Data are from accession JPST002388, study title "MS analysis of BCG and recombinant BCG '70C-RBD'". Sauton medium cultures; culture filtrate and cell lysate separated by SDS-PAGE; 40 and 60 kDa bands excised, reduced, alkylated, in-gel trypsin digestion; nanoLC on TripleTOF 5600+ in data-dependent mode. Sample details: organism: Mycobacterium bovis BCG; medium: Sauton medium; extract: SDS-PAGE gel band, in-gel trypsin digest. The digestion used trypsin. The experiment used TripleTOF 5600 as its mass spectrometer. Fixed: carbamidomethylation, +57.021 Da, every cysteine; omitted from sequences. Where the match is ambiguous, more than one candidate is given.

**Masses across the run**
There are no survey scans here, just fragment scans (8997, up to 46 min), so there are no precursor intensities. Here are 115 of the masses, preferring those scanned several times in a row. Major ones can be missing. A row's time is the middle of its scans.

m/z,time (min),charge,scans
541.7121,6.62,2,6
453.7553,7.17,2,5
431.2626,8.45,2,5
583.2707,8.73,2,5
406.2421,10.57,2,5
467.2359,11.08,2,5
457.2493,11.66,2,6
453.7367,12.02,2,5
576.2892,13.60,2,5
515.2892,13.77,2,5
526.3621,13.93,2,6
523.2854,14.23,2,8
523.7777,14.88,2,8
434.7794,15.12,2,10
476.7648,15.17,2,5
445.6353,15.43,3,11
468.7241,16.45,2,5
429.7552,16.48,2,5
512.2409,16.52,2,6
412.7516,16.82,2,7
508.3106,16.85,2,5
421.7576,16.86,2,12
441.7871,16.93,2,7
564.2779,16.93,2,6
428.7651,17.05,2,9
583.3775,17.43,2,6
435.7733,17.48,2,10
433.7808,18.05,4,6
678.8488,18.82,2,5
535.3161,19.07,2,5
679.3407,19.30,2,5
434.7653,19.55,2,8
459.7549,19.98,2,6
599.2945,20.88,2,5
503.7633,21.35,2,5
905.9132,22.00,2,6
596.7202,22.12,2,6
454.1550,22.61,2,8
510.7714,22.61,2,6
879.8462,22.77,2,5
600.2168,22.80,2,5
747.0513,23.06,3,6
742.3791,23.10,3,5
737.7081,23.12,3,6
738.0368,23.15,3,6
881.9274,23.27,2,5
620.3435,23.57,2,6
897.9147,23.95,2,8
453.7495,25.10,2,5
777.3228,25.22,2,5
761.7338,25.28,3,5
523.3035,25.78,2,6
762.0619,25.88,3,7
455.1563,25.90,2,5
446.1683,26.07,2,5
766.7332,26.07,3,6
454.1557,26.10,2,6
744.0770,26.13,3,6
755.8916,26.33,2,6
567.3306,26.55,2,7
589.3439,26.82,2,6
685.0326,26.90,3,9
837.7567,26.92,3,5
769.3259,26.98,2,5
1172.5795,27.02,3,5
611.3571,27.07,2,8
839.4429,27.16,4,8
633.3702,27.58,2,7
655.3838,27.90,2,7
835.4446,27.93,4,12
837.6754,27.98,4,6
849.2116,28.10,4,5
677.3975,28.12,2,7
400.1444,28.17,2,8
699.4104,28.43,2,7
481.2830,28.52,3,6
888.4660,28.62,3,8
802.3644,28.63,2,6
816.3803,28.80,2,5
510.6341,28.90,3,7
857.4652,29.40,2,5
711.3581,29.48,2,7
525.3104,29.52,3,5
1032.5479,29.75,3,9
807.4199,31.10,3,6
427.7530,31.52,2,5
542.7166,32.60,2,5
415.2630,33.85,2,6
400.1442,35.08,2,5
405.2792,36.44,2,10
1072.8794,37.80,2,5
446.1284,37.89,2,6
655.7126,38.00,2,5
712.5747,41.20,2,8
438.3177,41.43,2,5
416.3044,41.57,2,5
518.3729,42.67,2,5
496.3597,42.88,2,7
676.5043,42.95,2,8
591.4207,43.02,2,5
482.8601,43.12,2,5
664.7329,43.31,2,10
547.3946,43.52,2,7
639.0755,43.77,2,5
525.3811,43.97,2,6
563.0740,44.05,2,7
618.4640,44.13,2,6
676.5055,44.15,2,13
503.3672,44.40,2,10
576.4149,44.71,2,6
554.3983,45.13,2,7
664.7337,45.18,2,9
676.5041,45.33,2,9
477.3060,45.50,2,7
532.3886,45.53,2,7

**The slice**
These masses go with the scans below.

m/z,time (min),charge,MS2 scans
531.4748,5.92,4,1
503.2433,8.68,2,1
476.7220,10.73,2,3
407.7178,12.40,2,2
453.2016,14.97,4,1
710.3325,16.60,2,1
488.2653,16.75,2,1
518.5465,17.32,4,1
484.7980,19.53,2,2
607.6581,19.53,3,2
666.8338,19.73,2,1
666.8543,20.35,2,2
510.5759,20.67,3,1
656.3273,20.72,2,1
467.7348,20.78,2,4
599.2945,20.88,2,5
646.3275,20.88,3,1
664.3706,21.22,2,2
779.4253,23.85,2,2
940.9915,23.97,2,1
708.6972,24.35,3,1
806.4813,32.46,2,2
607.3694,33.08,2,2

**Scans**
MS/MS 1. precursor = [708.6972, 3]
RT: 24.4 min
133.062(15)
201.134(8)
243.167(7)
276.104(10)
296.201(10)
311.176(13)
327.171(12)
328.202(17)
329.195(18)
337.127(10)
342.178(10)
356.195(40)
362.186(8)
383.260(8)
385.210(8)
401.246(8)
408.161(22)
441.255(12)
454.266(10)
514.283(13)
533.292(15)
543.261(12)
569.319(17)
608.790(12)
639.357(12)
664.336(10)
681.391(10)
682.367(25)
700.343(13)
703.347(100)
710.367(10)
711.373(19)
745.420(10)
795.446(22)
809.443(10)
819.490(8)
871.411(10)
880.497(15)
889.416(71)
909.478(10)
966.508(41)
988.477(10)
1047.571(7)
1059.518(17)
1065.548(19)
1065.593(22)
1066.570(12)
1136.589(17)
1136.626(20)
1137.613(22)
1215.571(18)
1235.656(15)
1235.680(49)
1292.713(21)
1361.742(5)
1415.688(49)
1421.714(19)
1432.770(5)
Ion assignments: 133.062 (y1), 408.161 (y4), 703.347 (y7), 889.416 (y9), 988.477 (y10), 1059.518 (y11), 356.195 (b5), 795.446 (b10), 909.478 (b12), 966.508 (b13), 1065.548 (b14), 1136.589 (b15), 1235.680 (b16), 1292.713 (b17), 1421.714 (b18), 871.411 (y9-18), 664.336 (b9-18), 1047.571 (b14-18), 328.202 (a5), 276.104 (internal-AM[Oxidation]G)
Proposed sequence: GAGGLPSAAIGGGVAVGEPVVAM[Oxidation]GN
Confidence in the match: probable

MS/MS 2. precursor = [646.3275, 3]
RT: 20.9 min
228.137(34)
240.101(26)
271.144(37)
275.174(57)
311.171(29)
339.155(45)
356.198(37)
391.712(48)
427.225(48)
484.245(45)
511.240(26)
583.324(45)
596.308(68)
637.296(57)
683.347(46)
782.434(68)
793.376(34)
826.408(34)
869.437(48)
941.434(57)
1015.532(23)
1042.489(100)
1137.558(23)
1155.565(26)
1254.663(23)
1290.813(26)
Ion assignments: 275.174 (y3), 596.308 (y6), 826.408 (y8), 941.434 (y9), 1042.489 (y10), 1155.565 (y11), 869.437 (y17(2+)), 271.144 (b3), 427.225 (b5), 683.347 (b7), 782.434 (b8), 1137.558 (y11-18), 228.137 (internal-VQ), 356.198 (internal-VQQ)
Proposed sequence: AQAGVQQVLTDETTGYGAK
Confidence in the match: secure

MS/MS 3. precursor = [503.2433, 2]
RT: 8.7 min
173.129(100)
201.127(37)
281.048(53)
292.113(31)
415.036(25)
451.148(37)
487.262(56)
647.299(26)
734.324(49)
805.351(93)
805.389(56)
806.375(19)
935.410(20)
Ion assignments: 487.262 (y4), 647.299 (y5), 734.324 (y6), 805.351 (y7), 201.127 (b2), 173.129 (a2)
Proposed sequence: TVASCPNTR
Confidence in the match: secure

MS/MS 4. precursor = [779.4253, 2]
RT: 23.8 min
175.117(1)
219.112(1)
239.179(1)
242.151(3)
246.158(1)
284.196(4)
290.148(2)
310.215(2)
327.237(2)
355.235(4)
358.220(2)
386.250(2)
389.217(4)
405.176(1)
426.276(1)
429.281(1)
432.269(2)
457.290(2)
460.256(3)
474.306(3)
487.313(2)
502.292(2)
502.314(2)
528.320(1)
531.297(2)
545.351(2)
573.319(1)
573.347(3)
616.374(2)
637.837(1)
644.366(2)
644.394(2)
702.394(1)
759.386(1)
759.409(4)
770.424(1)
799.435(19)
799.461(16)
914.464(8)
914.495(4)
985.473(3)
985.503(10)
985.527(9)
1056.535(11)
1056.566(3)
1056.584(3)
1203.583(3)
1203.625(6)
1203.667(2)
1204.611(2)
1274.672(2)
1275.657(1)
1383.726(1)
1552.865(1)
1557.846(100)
Ion assignments: 175.117 (y1), 246.158 (y2), 702.394 (y6), 799.435 (y7), 914.464 (y8), 985.503 (y9), 1056.535 (y10), 1203.625 (y11), 1274.672 (y12), 637.837 (y12(2+)), 284.196 (b3), 355.235 (b4), 573.347 (b6), 644.366 (b7), 759.409 (b8), 1383.726 (b14), 327.237 (a4), 770.424 (parent-18(2+)), 1557.846 (parent), 242.151 (internal-GLA), 290.148 (internal-AFA), 389.217 (internal-GLAF), 405.176 (internal-FAAD)
Proposed sequence: LGLAFAADPSQQLAR
Confidence in the match: secure

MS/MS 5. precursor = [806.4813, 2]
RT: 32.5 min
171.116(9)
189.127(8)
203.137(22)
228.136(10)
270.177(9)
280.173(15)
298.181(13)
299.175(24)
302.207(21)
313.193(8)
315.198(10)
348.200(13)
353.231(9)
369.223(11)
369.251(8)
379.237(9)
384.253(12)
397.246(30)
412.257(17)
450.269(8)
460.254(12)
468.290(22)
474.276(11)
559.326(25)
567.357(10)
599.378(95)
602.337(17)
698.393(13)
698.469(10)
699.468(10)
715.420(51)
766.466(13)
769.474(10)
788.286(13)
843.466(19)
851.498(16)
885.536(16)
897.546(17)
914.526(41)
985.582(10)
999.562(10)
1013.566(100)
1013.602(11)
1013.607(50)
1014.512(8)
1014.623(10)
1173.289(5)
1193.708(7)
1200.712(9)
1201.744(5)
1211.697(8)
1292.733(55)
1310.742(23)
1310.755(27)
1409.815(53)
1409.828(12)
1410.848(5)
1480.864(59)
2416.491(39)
Ion assignments: no assignments
Proposed sequence: no reliable match

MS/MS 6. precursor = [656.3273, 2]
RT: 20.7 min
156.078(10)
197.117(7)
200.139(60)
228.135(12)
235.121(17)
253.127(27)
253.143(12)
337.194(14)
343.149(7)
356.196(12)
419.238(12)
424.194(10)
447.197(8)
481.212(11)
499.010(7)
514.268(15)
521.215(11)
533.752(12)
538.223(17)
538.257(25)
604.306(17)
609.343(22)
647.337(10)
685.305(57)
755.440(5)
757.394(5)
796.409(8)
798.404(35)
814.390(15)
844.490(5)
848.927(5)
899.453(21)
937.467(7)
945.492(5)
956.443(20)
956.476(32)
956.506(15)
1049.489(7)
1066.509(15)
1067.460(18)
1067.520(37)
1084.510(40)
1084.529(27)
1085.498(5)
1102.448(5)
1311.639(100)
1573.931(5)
Ion assignments: 156.078 (y1), 253.127 (y2), 424.194 (y4), 481.212 (y5), 685.305 (y7), 798.404 (y8), 899.453 (y9), 956.443 (y10), 1084.510 (y11), 228.135 (b2), 356.196 (b3), 514.268 (b5), 945.492 (b10), 235.121 (y2-18), 521.215 (y6-17), 1066.509 (y11-18), 533.752 (y11-18(2+)), 609.343 (b6-18), 757.394 (b7-17), 200.139 (a2)
Proposed sequence: NIQGTIFGGGNPH
Confidence in the match: secure

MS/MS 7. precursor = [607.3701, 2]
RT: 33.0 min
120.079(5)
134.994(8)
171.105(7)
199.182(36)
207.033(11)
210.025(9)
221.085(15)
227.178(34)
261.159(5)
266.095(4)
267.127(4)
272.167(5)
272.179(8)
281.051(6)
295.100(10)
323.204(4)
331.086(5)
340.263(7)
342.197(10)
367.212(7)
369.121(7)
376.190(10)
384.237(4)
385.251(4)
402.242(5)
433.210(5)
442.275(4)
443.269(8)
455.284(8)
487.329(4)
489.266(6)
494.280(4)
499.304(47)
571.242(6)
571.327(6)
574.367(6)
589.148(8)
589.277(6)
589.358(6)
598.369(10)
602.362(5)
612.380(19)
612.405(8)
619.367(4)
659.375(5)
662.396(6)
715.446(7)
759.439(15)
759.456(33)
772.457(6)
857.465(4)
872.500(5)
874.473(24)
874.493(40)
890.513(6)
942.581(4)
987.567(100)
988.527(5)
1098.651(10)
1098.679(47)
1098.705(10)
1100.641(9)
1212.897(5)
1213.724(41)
Ion assignments: 272.167 (y2), 385.251 (y3), 442.275 (y4), 499.304 (y5), 612.380 (y6), 759.456 (y7), 874.473 (y8), 987.567 (y9), 494.280 (y9(2+)), 1100.641 (y10), 227.178 (b2), 340.263 (b3), 455.284 (b4), 602.362 (b5), 715.446 (b6), 772.457 (b7), 942.581 (b9), 1098.679 (b10), 857.465 (y8-17), 199.182 (a2), 598.369 (parent-18(2+)), 1213.724 (parent), 261.159 (internal-FL), 376.190 (internal-LDF), 384.237 (internal-GGLR), 433.210 (internal-DFLG), 120.079 (immonium F)
Proposed sequence: LLLDFLGGLRP
Confidence in the match: secure

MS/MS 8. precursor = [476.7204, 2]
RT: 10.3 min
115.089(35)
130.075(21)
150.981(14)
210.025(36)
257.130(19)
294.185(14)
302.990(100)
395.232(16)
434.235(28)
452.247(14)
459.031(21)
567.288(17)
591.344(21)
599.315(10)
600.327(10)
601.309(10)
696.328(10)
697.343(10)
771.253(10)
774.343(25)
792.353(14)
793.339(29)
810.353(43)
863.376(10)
Ion assignments: 294.185 (y2), 395.232 (y3), 452.247 (y4), 567.288 (y5), 696.328 (y6), 810.353 (y7), 257.130 (b3), 434.235 (y4-18), 792.353 (y7-18), 793.339 (y7-17), 863.376 (y8-18), 115.089 (a2)
Proposed sequence: AANEDGTFK
Confidence in the match: secure

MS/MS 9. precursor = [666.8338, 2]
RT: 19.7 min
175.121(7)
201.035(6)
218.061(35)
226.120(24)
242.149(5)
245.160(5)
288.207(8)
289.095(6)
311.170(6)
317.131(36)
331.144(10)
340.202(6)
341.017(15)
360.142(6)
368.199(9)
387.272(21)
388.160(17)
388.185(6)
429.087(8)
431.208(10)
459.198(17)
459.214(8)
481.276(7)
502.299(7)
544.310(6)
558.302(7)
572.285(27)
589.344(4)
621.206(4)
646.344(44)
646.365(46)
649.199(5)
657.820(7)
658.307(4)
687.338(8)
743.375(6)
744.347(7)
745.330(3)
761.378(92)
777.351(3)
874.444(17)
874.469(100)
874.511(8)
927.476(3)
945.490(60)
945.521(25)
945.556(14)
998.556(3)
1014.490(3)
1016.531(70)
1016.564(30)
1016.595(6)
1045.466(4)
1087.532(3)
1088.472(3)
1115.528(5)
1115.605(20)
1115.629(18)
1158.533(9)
Ion assignments: 175.121 (y1), 288.207 (y2), 387.272 (y3), 502.299 (y4), 646.344 (y6), 761.378 (y7), 874.469 (y8), 945.490 (y9), 1016.531 (y10), 1115.605 (y11), 558.302 (y11(2+)), 218.061 (b2), 317.131 (b3), 388.160 (b4), 459.198 (b5), 572.285 (b6), 744.347 (b8), 1045.466 (b11), 1158.533 (b12), 743.375 (y7-18), 927.476 (y9-18), 431.208 (a5), 657.820 (parent-18(2+)), 658.307 (parent-17(2+)), 242.149 (internal-VAA), 331.144 (internal-CVA)
Proposed sequence: GCVAALDGSDVIR
Confidence in the match: secure

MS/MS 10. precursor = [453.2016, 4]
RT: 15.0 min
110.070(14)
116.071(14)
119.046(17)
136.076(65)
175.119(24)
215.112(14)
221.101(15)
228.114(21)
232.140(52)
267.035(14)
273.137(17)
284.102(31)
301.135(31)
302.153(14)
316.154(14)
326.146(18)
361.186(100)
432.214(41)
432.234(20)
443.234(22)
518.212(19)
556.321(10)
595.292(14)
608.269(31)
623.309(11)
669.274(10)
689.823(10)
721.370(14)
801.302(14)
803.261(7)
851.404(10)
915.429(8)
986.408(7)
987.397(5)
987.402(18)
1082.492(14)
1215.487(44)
Ion assignments: 175.119 (y1), 232.140 (y2), 361.186 (y3), 432.214 (y4), 595.292 (y5), 301.135 (b2), 801.302 (b6), 987.397 (b8), 1215.487 (b10), 608.269 (b10(2+)), 215.112 (y2-17), 1082.492 (b9-18), 273.137 (a2), 316.154 (internal-SID), 110.070 (immonium H), 136.076 (immonium Y)
Proposed sequence: YHTDHM[Oxidation]VSIDYAEGR
Confidence in the match: secure

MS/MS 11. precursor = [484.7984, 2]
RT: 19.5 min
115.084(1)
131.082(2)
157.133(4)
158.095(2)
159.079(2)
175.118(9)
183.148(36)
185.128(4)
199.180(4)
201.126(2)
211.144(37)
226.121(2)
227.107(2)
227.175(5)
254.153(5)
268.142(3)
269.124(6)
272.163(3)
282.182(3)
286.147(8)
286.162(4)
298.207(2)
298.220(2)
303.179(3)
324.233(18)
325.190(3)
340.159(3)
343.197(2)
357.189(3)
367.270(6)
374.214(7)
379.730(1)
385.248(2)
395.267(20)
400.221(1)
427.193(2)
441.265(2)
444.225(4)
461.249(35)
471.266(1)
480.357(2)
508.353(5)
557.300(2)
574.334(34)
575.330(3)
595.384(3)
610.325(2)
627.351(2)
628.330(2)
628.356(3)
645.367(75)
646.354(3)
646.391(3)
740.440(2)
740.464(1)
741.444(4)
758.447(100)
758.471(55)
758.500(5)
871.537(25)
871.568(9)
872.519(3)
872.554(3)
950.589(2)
Ion assignments: 175.118 (y1), 303.179 (y2), 374.214 (y3), 461.249 (y4), 574.334 (y5), 645.367 (y6), 758.447 (y7), 379.730 (y7(2+)), 871.537 (y8), 211.144 (b2), 324.233 (b3), 395.267 (b4), 508.353 (b5), 595.384 (b6), 158.095 (y1-17), 286.147 (y2-17), 357.189 (y3-17), 444.225 (y4-17), 557.300 (y5-17), 627.351 (y6-18), 628.330 (y6-17), 740.440 (y7-18), 183.148 (a2), 367.270 (a4), 480.357 (a5), 131.082 (internal-SA-28), 157.133 (internal-LA-28), 159.079 (internal-SA), 185.128 (internal-LA), 199.180 (internal-LL-28), 201.126 (internal-IS), 227.175 (internal-LL), 254.153 (internal-AIS-18), 272.163 (internal-AIS), 343.197 (internal-AISA), 385.248 (internal-LAIS), 400.221 (internal-ISAQ)
Proposed sequence: PLLAISAQR
Confidence in the match: secure

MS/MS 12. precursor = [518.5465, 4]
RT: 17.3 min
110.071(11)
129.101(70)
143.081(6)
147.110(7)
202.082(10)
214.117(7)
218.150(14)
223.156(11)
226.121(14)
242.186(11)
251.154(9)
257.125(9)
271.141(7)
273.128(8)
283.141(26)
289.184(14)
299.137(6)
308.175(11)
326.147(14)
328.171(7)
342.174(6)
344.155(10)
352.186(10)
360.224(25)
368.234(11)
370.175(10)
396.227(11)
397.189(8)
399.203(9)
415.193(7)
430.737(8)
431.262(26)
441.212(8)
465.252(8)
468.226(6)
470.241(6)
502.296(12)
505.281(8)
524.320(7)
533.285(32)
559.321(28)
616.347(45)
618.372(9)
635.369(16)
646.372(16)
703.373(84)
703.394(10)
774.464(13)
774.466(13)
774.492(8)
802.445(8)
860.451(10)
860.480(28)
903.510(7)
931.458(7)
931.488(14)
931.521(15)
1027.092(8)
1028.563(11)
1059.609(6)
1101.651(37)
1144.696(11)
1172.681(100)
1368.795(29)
Ion assignments: 147.110 (y1), 218.150 (y2), 289.184 (y3), 360.224 (y4), 431.262 (y5), 502.296 (y6), 559.321 (y7), 616.347 (y8), 703.373 (y9), 352.186 (y9(2+)), 802.445 (y10), 242.186 (b2), 524.320 (b5), 774.464 (b7), 1101.651 (b10), 1172.681 (b11), 635.369 (b12(2+)), 1368.795 (b13), 129.101 (y1-18), 143.081 (internal-AA), 202.082 (internal-SGG), 214.117 (internal-AAA), 257.125 (internal-GGAA), 271.141 (internal-GAAA), 283.141 (internal-PQG), 396.227 (internal-PQGI), 533.285 (internal-PQGIH), 646.372 (internal-PQGIHI), 110.071 (immonium H)
Proposed sequence: LKPQGIHIVDAPVSGGAAAAAK
Confidence in the match: secure

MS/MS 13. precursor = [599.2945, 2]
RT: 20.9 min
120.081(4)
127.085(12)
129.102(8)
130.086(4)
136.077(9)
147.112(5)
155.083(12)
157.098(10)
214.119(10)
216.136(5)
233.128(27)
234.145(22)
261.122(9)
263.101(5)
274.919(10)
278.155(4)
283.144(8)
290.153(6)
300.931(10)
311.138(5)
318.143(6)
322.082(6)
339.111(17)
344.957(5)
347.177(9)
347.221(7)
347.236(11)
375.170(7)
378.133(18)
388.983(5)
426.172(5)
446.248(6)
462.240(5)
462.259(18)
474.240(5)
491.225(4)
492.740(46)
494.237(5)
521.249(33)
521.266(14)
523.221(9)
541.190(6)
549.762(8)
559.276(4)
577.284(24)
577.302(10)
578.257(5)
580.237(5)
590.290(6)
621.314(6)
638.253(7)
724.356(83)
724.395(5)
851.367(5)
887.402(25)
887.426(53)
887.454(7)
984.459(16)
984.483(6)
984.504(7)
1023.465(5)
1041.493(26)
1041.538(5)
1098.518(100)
Ion assignments: 147.112 (y1), 234.145 (y2), 347.236 (y3), 462.259 (y4), 577.284 (y5), 724.356 (y6), 887.426 (y7), 984.459 (y8), 492.740 (y8(2+)), 1041.493 (y9), 521.249 (y9(2+)), 1098.518 (y10), 549.762 (y10(2+)), 157.098 (b2), 214.119 (b3), 474.240 (b5), 621.314 (b6), 851.367 (b8), 130.086 (y1-17), 216.136 (y2-18), 559.276 (y5-18), 1023.465 (y9-18), 129.102 (a2), 590.290 (parent-18(2+)), 155.083 (internal-GP), 375.170 (internal-GGPY), 378.133 (internal-FDD), 523.221 (internal-PYFD), 638.253 (internal-PYFDD), 120.081 (immonium F), 136.077 (immonium Y)
Proposed sequence: VGGPYFDDLSK
Confidence in the match: secure

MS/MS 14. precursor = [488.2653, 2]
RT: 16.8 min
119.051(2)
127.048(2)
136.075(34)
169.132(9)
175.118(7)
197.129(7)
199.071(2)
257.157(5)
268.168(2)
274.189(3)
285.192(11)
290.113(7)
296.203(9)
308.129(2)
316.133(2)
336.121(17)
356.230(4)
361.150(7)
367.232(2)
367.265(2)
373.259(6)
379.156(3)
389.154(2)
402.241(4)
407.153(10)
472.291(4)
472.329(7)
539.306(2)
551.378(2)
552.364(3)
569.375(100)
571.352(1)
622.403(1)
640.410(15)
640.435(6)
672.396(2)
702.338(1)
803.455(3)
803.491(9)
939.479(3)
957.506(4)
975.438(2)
Ion assignments: 175.118 (y1), 274.189 (y2), 373.259 (y3), 472.329 (y4), 569.375 (y5), 285.192 (y5(2+)), 640.410 (y6), 803.491 (y7), 402.241 (y7(2+)), 336.121 (b3), 407.153 (b4), 702.338 (b7), 257.157 (y2-17), 356.230 (y3-17), 308.129 (a3), 169.132 (internal-PV-28), 197.129 (internal-PV), 268.168 (internal-APV), 367.232 (internal-APVV), 136.075 (immonium Y)
Proposed sequence: GDYAPVVVR
Confidence in the match: secure

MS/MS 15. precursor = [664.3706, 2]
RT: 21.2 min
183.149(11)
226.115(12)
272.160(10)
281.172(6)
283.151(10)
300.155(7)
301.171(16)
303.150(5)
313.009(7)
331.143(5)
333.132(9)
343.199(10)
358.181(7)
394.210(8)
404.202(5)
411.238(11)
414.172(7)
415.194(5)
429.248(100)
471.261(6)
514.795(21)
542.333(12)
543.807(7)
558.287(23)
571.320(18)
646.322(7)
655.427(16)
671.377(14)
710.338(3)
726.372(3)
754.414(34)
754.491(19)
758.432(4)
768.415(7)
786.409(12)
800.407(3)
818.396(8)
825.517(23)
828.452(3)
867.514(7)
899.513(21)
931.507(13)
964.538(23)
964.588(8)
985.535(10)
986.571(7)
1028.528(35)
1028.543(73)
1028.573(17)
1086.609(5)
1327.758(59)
Ion assignments: 429.248 (y4), 542.333 (y5), 655.427 (y6), 754.491 (y7), 825.517 (y8), 985.535 (y9), 1086.609 (y10), 543.807 (y10(2+)), 343.199 (b4), 786.409 (b8), 899.513 (b9), 411.238 (y4-18), 768.415 (b8-18), 758.432 (a8), 272.160 (internal-GIT), 331.143 (internal-CAV)
Proposed sequence: AGITCAVLIPQGK
Confidence in the match: secure

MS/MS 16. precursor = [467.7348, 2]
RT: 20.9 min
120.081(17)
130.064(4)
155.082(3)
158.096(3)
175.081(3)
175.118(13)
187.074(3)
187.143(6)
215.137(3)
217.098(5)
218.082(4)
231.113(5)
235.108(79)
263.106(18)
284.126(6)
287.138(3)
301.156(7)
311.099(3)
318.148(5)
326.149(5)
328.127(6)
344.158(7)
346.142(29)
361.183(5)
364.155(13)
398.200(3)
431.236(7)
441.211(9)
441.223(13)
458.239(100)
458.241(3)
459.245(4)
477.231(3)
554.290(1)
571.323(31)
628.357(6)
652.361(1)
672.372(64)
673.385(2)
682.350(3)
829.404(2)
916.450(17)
Ion assignments: 175.118 (y1), 361.183 (y3), 458.239 (y4), 571.323 (y5), 672.372 (y6), 263.106 (b2), 364.155 (b3), 477.231 (b4), 158.096 (y1-17), 287.138 (y2-17), 344.158 (y3-17), 441.211 (y4-17), 554.290 (y5-17), 346.142 (b3-18), 235.108 (a2), 155.082 (internal-PG), 187.074 (internal-GE), 284.126 (internal-PGE), 120.081 (immonium F), 459.245 (y4 M+1)
Proposed sequence: DFTLPGER
Confidence in the match: secure

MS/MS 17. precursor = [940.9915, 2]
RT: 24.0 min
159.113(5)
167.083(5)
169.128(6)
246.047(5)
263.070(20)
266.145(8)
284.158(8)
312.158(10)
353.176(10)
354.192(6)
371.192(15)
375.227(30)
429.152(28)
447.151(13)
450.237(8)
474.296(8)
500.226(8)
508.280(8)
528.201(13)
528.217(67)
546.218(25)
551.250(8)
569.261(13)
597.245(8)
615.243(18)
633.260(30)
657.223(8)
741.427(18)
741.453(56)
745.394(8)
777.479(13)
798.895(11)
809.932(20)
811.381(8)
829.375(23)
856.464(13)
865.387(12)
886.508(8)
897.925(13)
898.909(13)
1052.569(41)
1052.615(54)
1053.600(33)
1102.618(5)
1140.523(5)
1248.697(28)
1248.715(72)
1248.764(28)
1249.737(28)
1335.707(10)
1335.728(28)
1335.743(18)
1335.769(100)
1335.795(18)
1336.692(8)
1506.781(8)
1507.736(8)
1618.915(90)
Ion assignments: 375.227 (y3), 474.296 (y4), 741.453 (y7), 856.464 (y8), 1052.615 (y10), 1248.715 (y12), 1335.743 (y13), 1618.915 (y16), 263.070 (b2), 447.151 (b4), 546.218 (b5), 633.260 (b6), 829.375 (b8), 1140.523 (b11), 429.152 (b4-18), 528.217 (b5-18), 569.261 (b6-64), 615.243 (b6-18), 811.381 (b8-18), 284.158 (internal-PSV), 312.158 (internal-PVD), 371.192 (internal-PSVS), 508.280 (internal-PVPVD)
Proposed sequence: DM[Oxidation]PSVSPVPVDPVAVVEK
Confidence in the match: secure

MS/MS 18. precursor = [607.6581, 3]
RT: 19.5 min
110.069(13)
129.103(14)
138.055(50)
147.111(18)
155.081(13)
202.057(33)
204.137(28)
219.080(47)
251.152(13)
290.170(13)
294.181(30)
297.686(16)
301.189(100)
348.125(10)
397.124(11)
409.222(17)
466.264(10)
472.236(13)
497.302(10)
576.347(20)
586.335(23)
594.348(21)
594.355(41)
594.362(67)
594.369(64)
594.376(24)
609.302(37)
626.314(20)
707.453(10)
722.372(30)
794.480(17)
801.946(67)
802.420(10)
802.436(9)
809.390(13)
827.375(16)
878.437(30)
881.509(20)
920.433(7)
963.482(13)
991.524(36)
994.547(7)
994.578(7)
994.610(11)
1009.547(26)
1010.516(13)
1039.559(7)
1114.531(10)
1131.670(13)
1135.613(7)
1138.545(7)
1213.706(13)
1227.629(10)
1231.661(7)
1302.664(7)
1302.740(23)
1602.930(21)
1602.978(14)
Ion assignments: 147.111 (y1), 204.137 (y2), 301.189 (y3), 497.302 (y5), 594.362 (y6), 297.686 (y6(2+)), 707.453 (y7), 794.480 (y8), 881.509 (y9), 994.578 (y10), 1131.670 (y11), 801.946 (y16(2+)), 219.080 (b2), 827.375 (b8), 1114.531 (b11), 129.103 (y1-18), 155.081 (b2-64), 626.314 (b7-64), 294.181 (internal-PPV), 348.125 (internal-M[Oxidation]AE), 409.222 (internal-SAIH), 110.069 (immonium H)
Proposed sequence: AM[Oxidation]AESAIHISSIPPVPGK
Confidence in the match: secure

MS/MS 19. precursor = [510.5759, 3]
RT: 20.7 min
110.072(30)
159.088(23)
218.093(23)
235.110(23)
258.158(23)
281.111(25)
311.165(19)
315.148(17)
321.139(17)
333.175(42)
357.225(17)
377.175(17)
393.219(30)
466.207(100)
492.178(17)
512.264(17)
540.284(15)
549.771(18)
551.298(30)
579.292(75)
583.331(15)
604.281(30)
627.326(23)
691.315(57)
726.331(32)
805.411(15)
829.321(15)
Ion assignments: 604.281 (y4), 691.315 (y5), 466.207 (b4), 579.292 (b5), 726.331 (b6), 540.284 (y4-64), 551.298 (a5), 235.110 (internal-SF), 110.072 (immonium H)
Proposed sequence: HVNDLM[Oxidation]LSFYM[Oxidation]K
Confidence in the match: probable

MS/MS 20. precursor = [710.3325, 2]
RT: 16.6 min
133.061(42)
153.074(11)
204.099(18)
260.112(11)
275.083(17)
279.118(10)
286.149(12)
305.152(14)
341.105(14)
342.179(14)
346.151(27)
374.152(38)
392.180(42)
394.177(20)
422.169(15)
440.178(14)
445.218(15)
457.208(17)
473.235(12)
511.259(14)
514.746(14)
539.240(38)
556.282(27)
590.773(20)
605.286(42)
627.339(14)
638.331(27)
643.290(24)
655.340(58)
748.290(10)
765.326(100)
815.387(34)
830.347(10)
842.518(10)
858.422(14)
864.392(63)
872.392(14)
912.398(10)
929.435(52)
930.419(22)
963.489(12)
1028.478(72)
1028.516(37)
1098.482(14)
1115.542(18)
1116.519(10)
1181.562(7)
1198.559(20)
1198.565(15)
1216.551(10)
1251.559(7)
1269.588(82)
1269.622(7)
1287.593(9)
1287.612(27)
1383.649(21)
Ion assignments: 133.061 (y1), 204.099 (y2), 392.180 (y4), 605.286 (y7), 765.326 (y8), 864.392 (y9), 342.179 (b4), 457.208 (b5), 556.282 (b6), 655.340 (b7), 815.387 (b8), 872.392 (b9), 1028.478 (b11), 1216.551 (b13), 1287.593 (b14), 473.235 (y5-18), 748.290 (y8-17), 440.178 (b5-17), 539.240 (b6-17), 912.398 (b10-17), 1098.482 (b12-17), 1198.559 (b13-18), 1269.588 (b14-18), 275.083 (internal-CGG), 374.152 (internal-VCGG)
Proposed sequence: VGNADVVCGGVSTAN
Confidence in the match: secure

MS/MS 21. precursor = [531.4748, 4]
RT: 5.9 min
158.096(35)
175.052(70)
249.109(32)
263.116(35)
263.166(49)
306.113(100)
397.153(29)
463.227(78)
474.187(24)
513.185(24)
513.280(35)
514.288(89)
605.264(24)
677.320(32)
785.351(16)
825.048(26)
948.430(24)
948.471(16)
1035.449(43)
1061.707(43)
Ion assignments: 463.227 (y5), 785.351 (y8), 948.430 (y9), 1035.449 (y10), 605.264 (y12(2+))
Proposed sequence: GEQHGSSSGSSSSYGQHGSGSR
Confidence in the match: uncertain

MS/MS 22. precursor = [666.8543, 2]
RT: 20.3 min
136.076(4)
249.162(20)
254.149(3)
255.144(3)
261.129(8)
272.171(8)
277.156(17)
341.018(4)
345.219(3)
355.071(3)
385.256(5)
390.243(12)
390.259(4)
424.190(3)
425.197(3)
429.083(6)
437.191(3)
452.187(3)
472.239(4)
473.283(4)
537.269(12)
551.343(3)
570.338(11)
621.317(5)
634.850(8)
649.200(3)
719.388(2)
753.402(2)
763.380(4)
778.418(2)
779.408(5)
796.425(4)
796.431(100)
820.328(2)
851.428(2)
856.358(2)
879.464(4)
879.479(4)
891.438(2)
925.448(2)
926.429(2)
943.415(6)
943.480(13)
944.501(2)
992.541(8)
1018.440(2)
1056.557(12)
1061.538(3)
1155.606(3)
Ion assignments: 272.171 (y2), 385.256 (y3), 570.338 (y5), 796.431 (y7), 943.480 (y8), 472.239 (y8(2+)), 1056.557 (y9), 277.156 (b2), 390.243 (b3), 537.269 (b4), 763.380 (b6), 1061.538 (b9), 255.144 (y2-17), 778.418 (y7-18), 779.408 (y7-17), 925.448 (y8-18), 926.429 (y8-17), 249.162 (a2), 261.129 (internal-LM[Oxidation]), 424.190 (internal-YLM[Oxidation]), 136.076 (immonium Y)
Proposed sequence: IYLM[Oxidation]PEGQLPR
Confidence in the match: secure

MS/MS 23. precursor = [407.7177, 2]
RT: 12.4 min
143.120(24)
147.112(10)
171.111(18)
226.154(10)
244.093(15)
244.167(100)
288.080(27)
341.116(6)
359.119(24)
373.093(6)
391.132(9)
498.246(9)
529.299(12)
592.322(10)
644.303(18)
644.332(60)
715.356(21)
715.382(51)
Ion assignments: 147.112 (y1), 244.167 (y2), 529.299 (y5), 644.332 (y6), 715.356 (y7), 171.111 (b2), 226.154 (y2-18), 143.120 (a2), 244.093 (internal-ADG), 288.080 (internal-DGD), 359.119 (internal-ADGD)
Proposed sequence: VADGDIPK
Confidence in the match: secure

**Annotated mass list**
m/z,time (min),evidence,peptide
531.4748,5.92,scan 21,GEQHGSSSGSSSSYGQHGSGSR (uncertain)
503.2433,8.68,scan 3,TVASCPNTR
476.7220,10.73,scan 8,AANEDGTFK
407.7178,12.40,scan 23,VADGDIPK
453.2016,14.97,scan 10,YHTDHM[Oxidation]VSIDYAEGR
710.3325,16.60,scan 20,VGNADVVCGGVSTAN
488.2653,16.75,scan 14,GDYAPVVVR
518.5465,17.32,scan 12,LKPQGIHIVDAPVSGGAAAAAK
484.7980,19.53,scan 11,PLLAISAQR
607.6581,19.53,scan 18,AM[Oxidation]AESAIHISSIPPVPGK
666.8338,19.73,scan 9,GCVAALDGSDVIR
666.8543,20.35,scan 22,IYLM[Oxidation]PEGQLPR
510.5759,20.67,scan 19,HVNDLM[Oxidation]LSFYM[Oxidation]K
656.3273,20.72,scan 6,NIQGTIFGGGNPH
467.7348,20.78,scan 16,DFTLPGER
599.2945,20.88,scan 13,VGGPYFDDLSK
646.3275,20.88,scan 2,AQAGVQQVLTDETTGYGAK
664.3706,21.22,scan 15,AGITCAVLIPQGK
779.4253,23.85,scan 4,LGLAFAADPSQQLAR
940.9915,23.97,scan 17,DM[Oxidation]PSVSPVPVDPVAVVEK
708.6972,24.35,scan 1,GAGGLPSAAIGGGVAVGEPVVAM[Oxidation]GN
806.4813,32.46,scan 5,unknown
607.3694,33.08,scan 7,LLLDFLGGLRP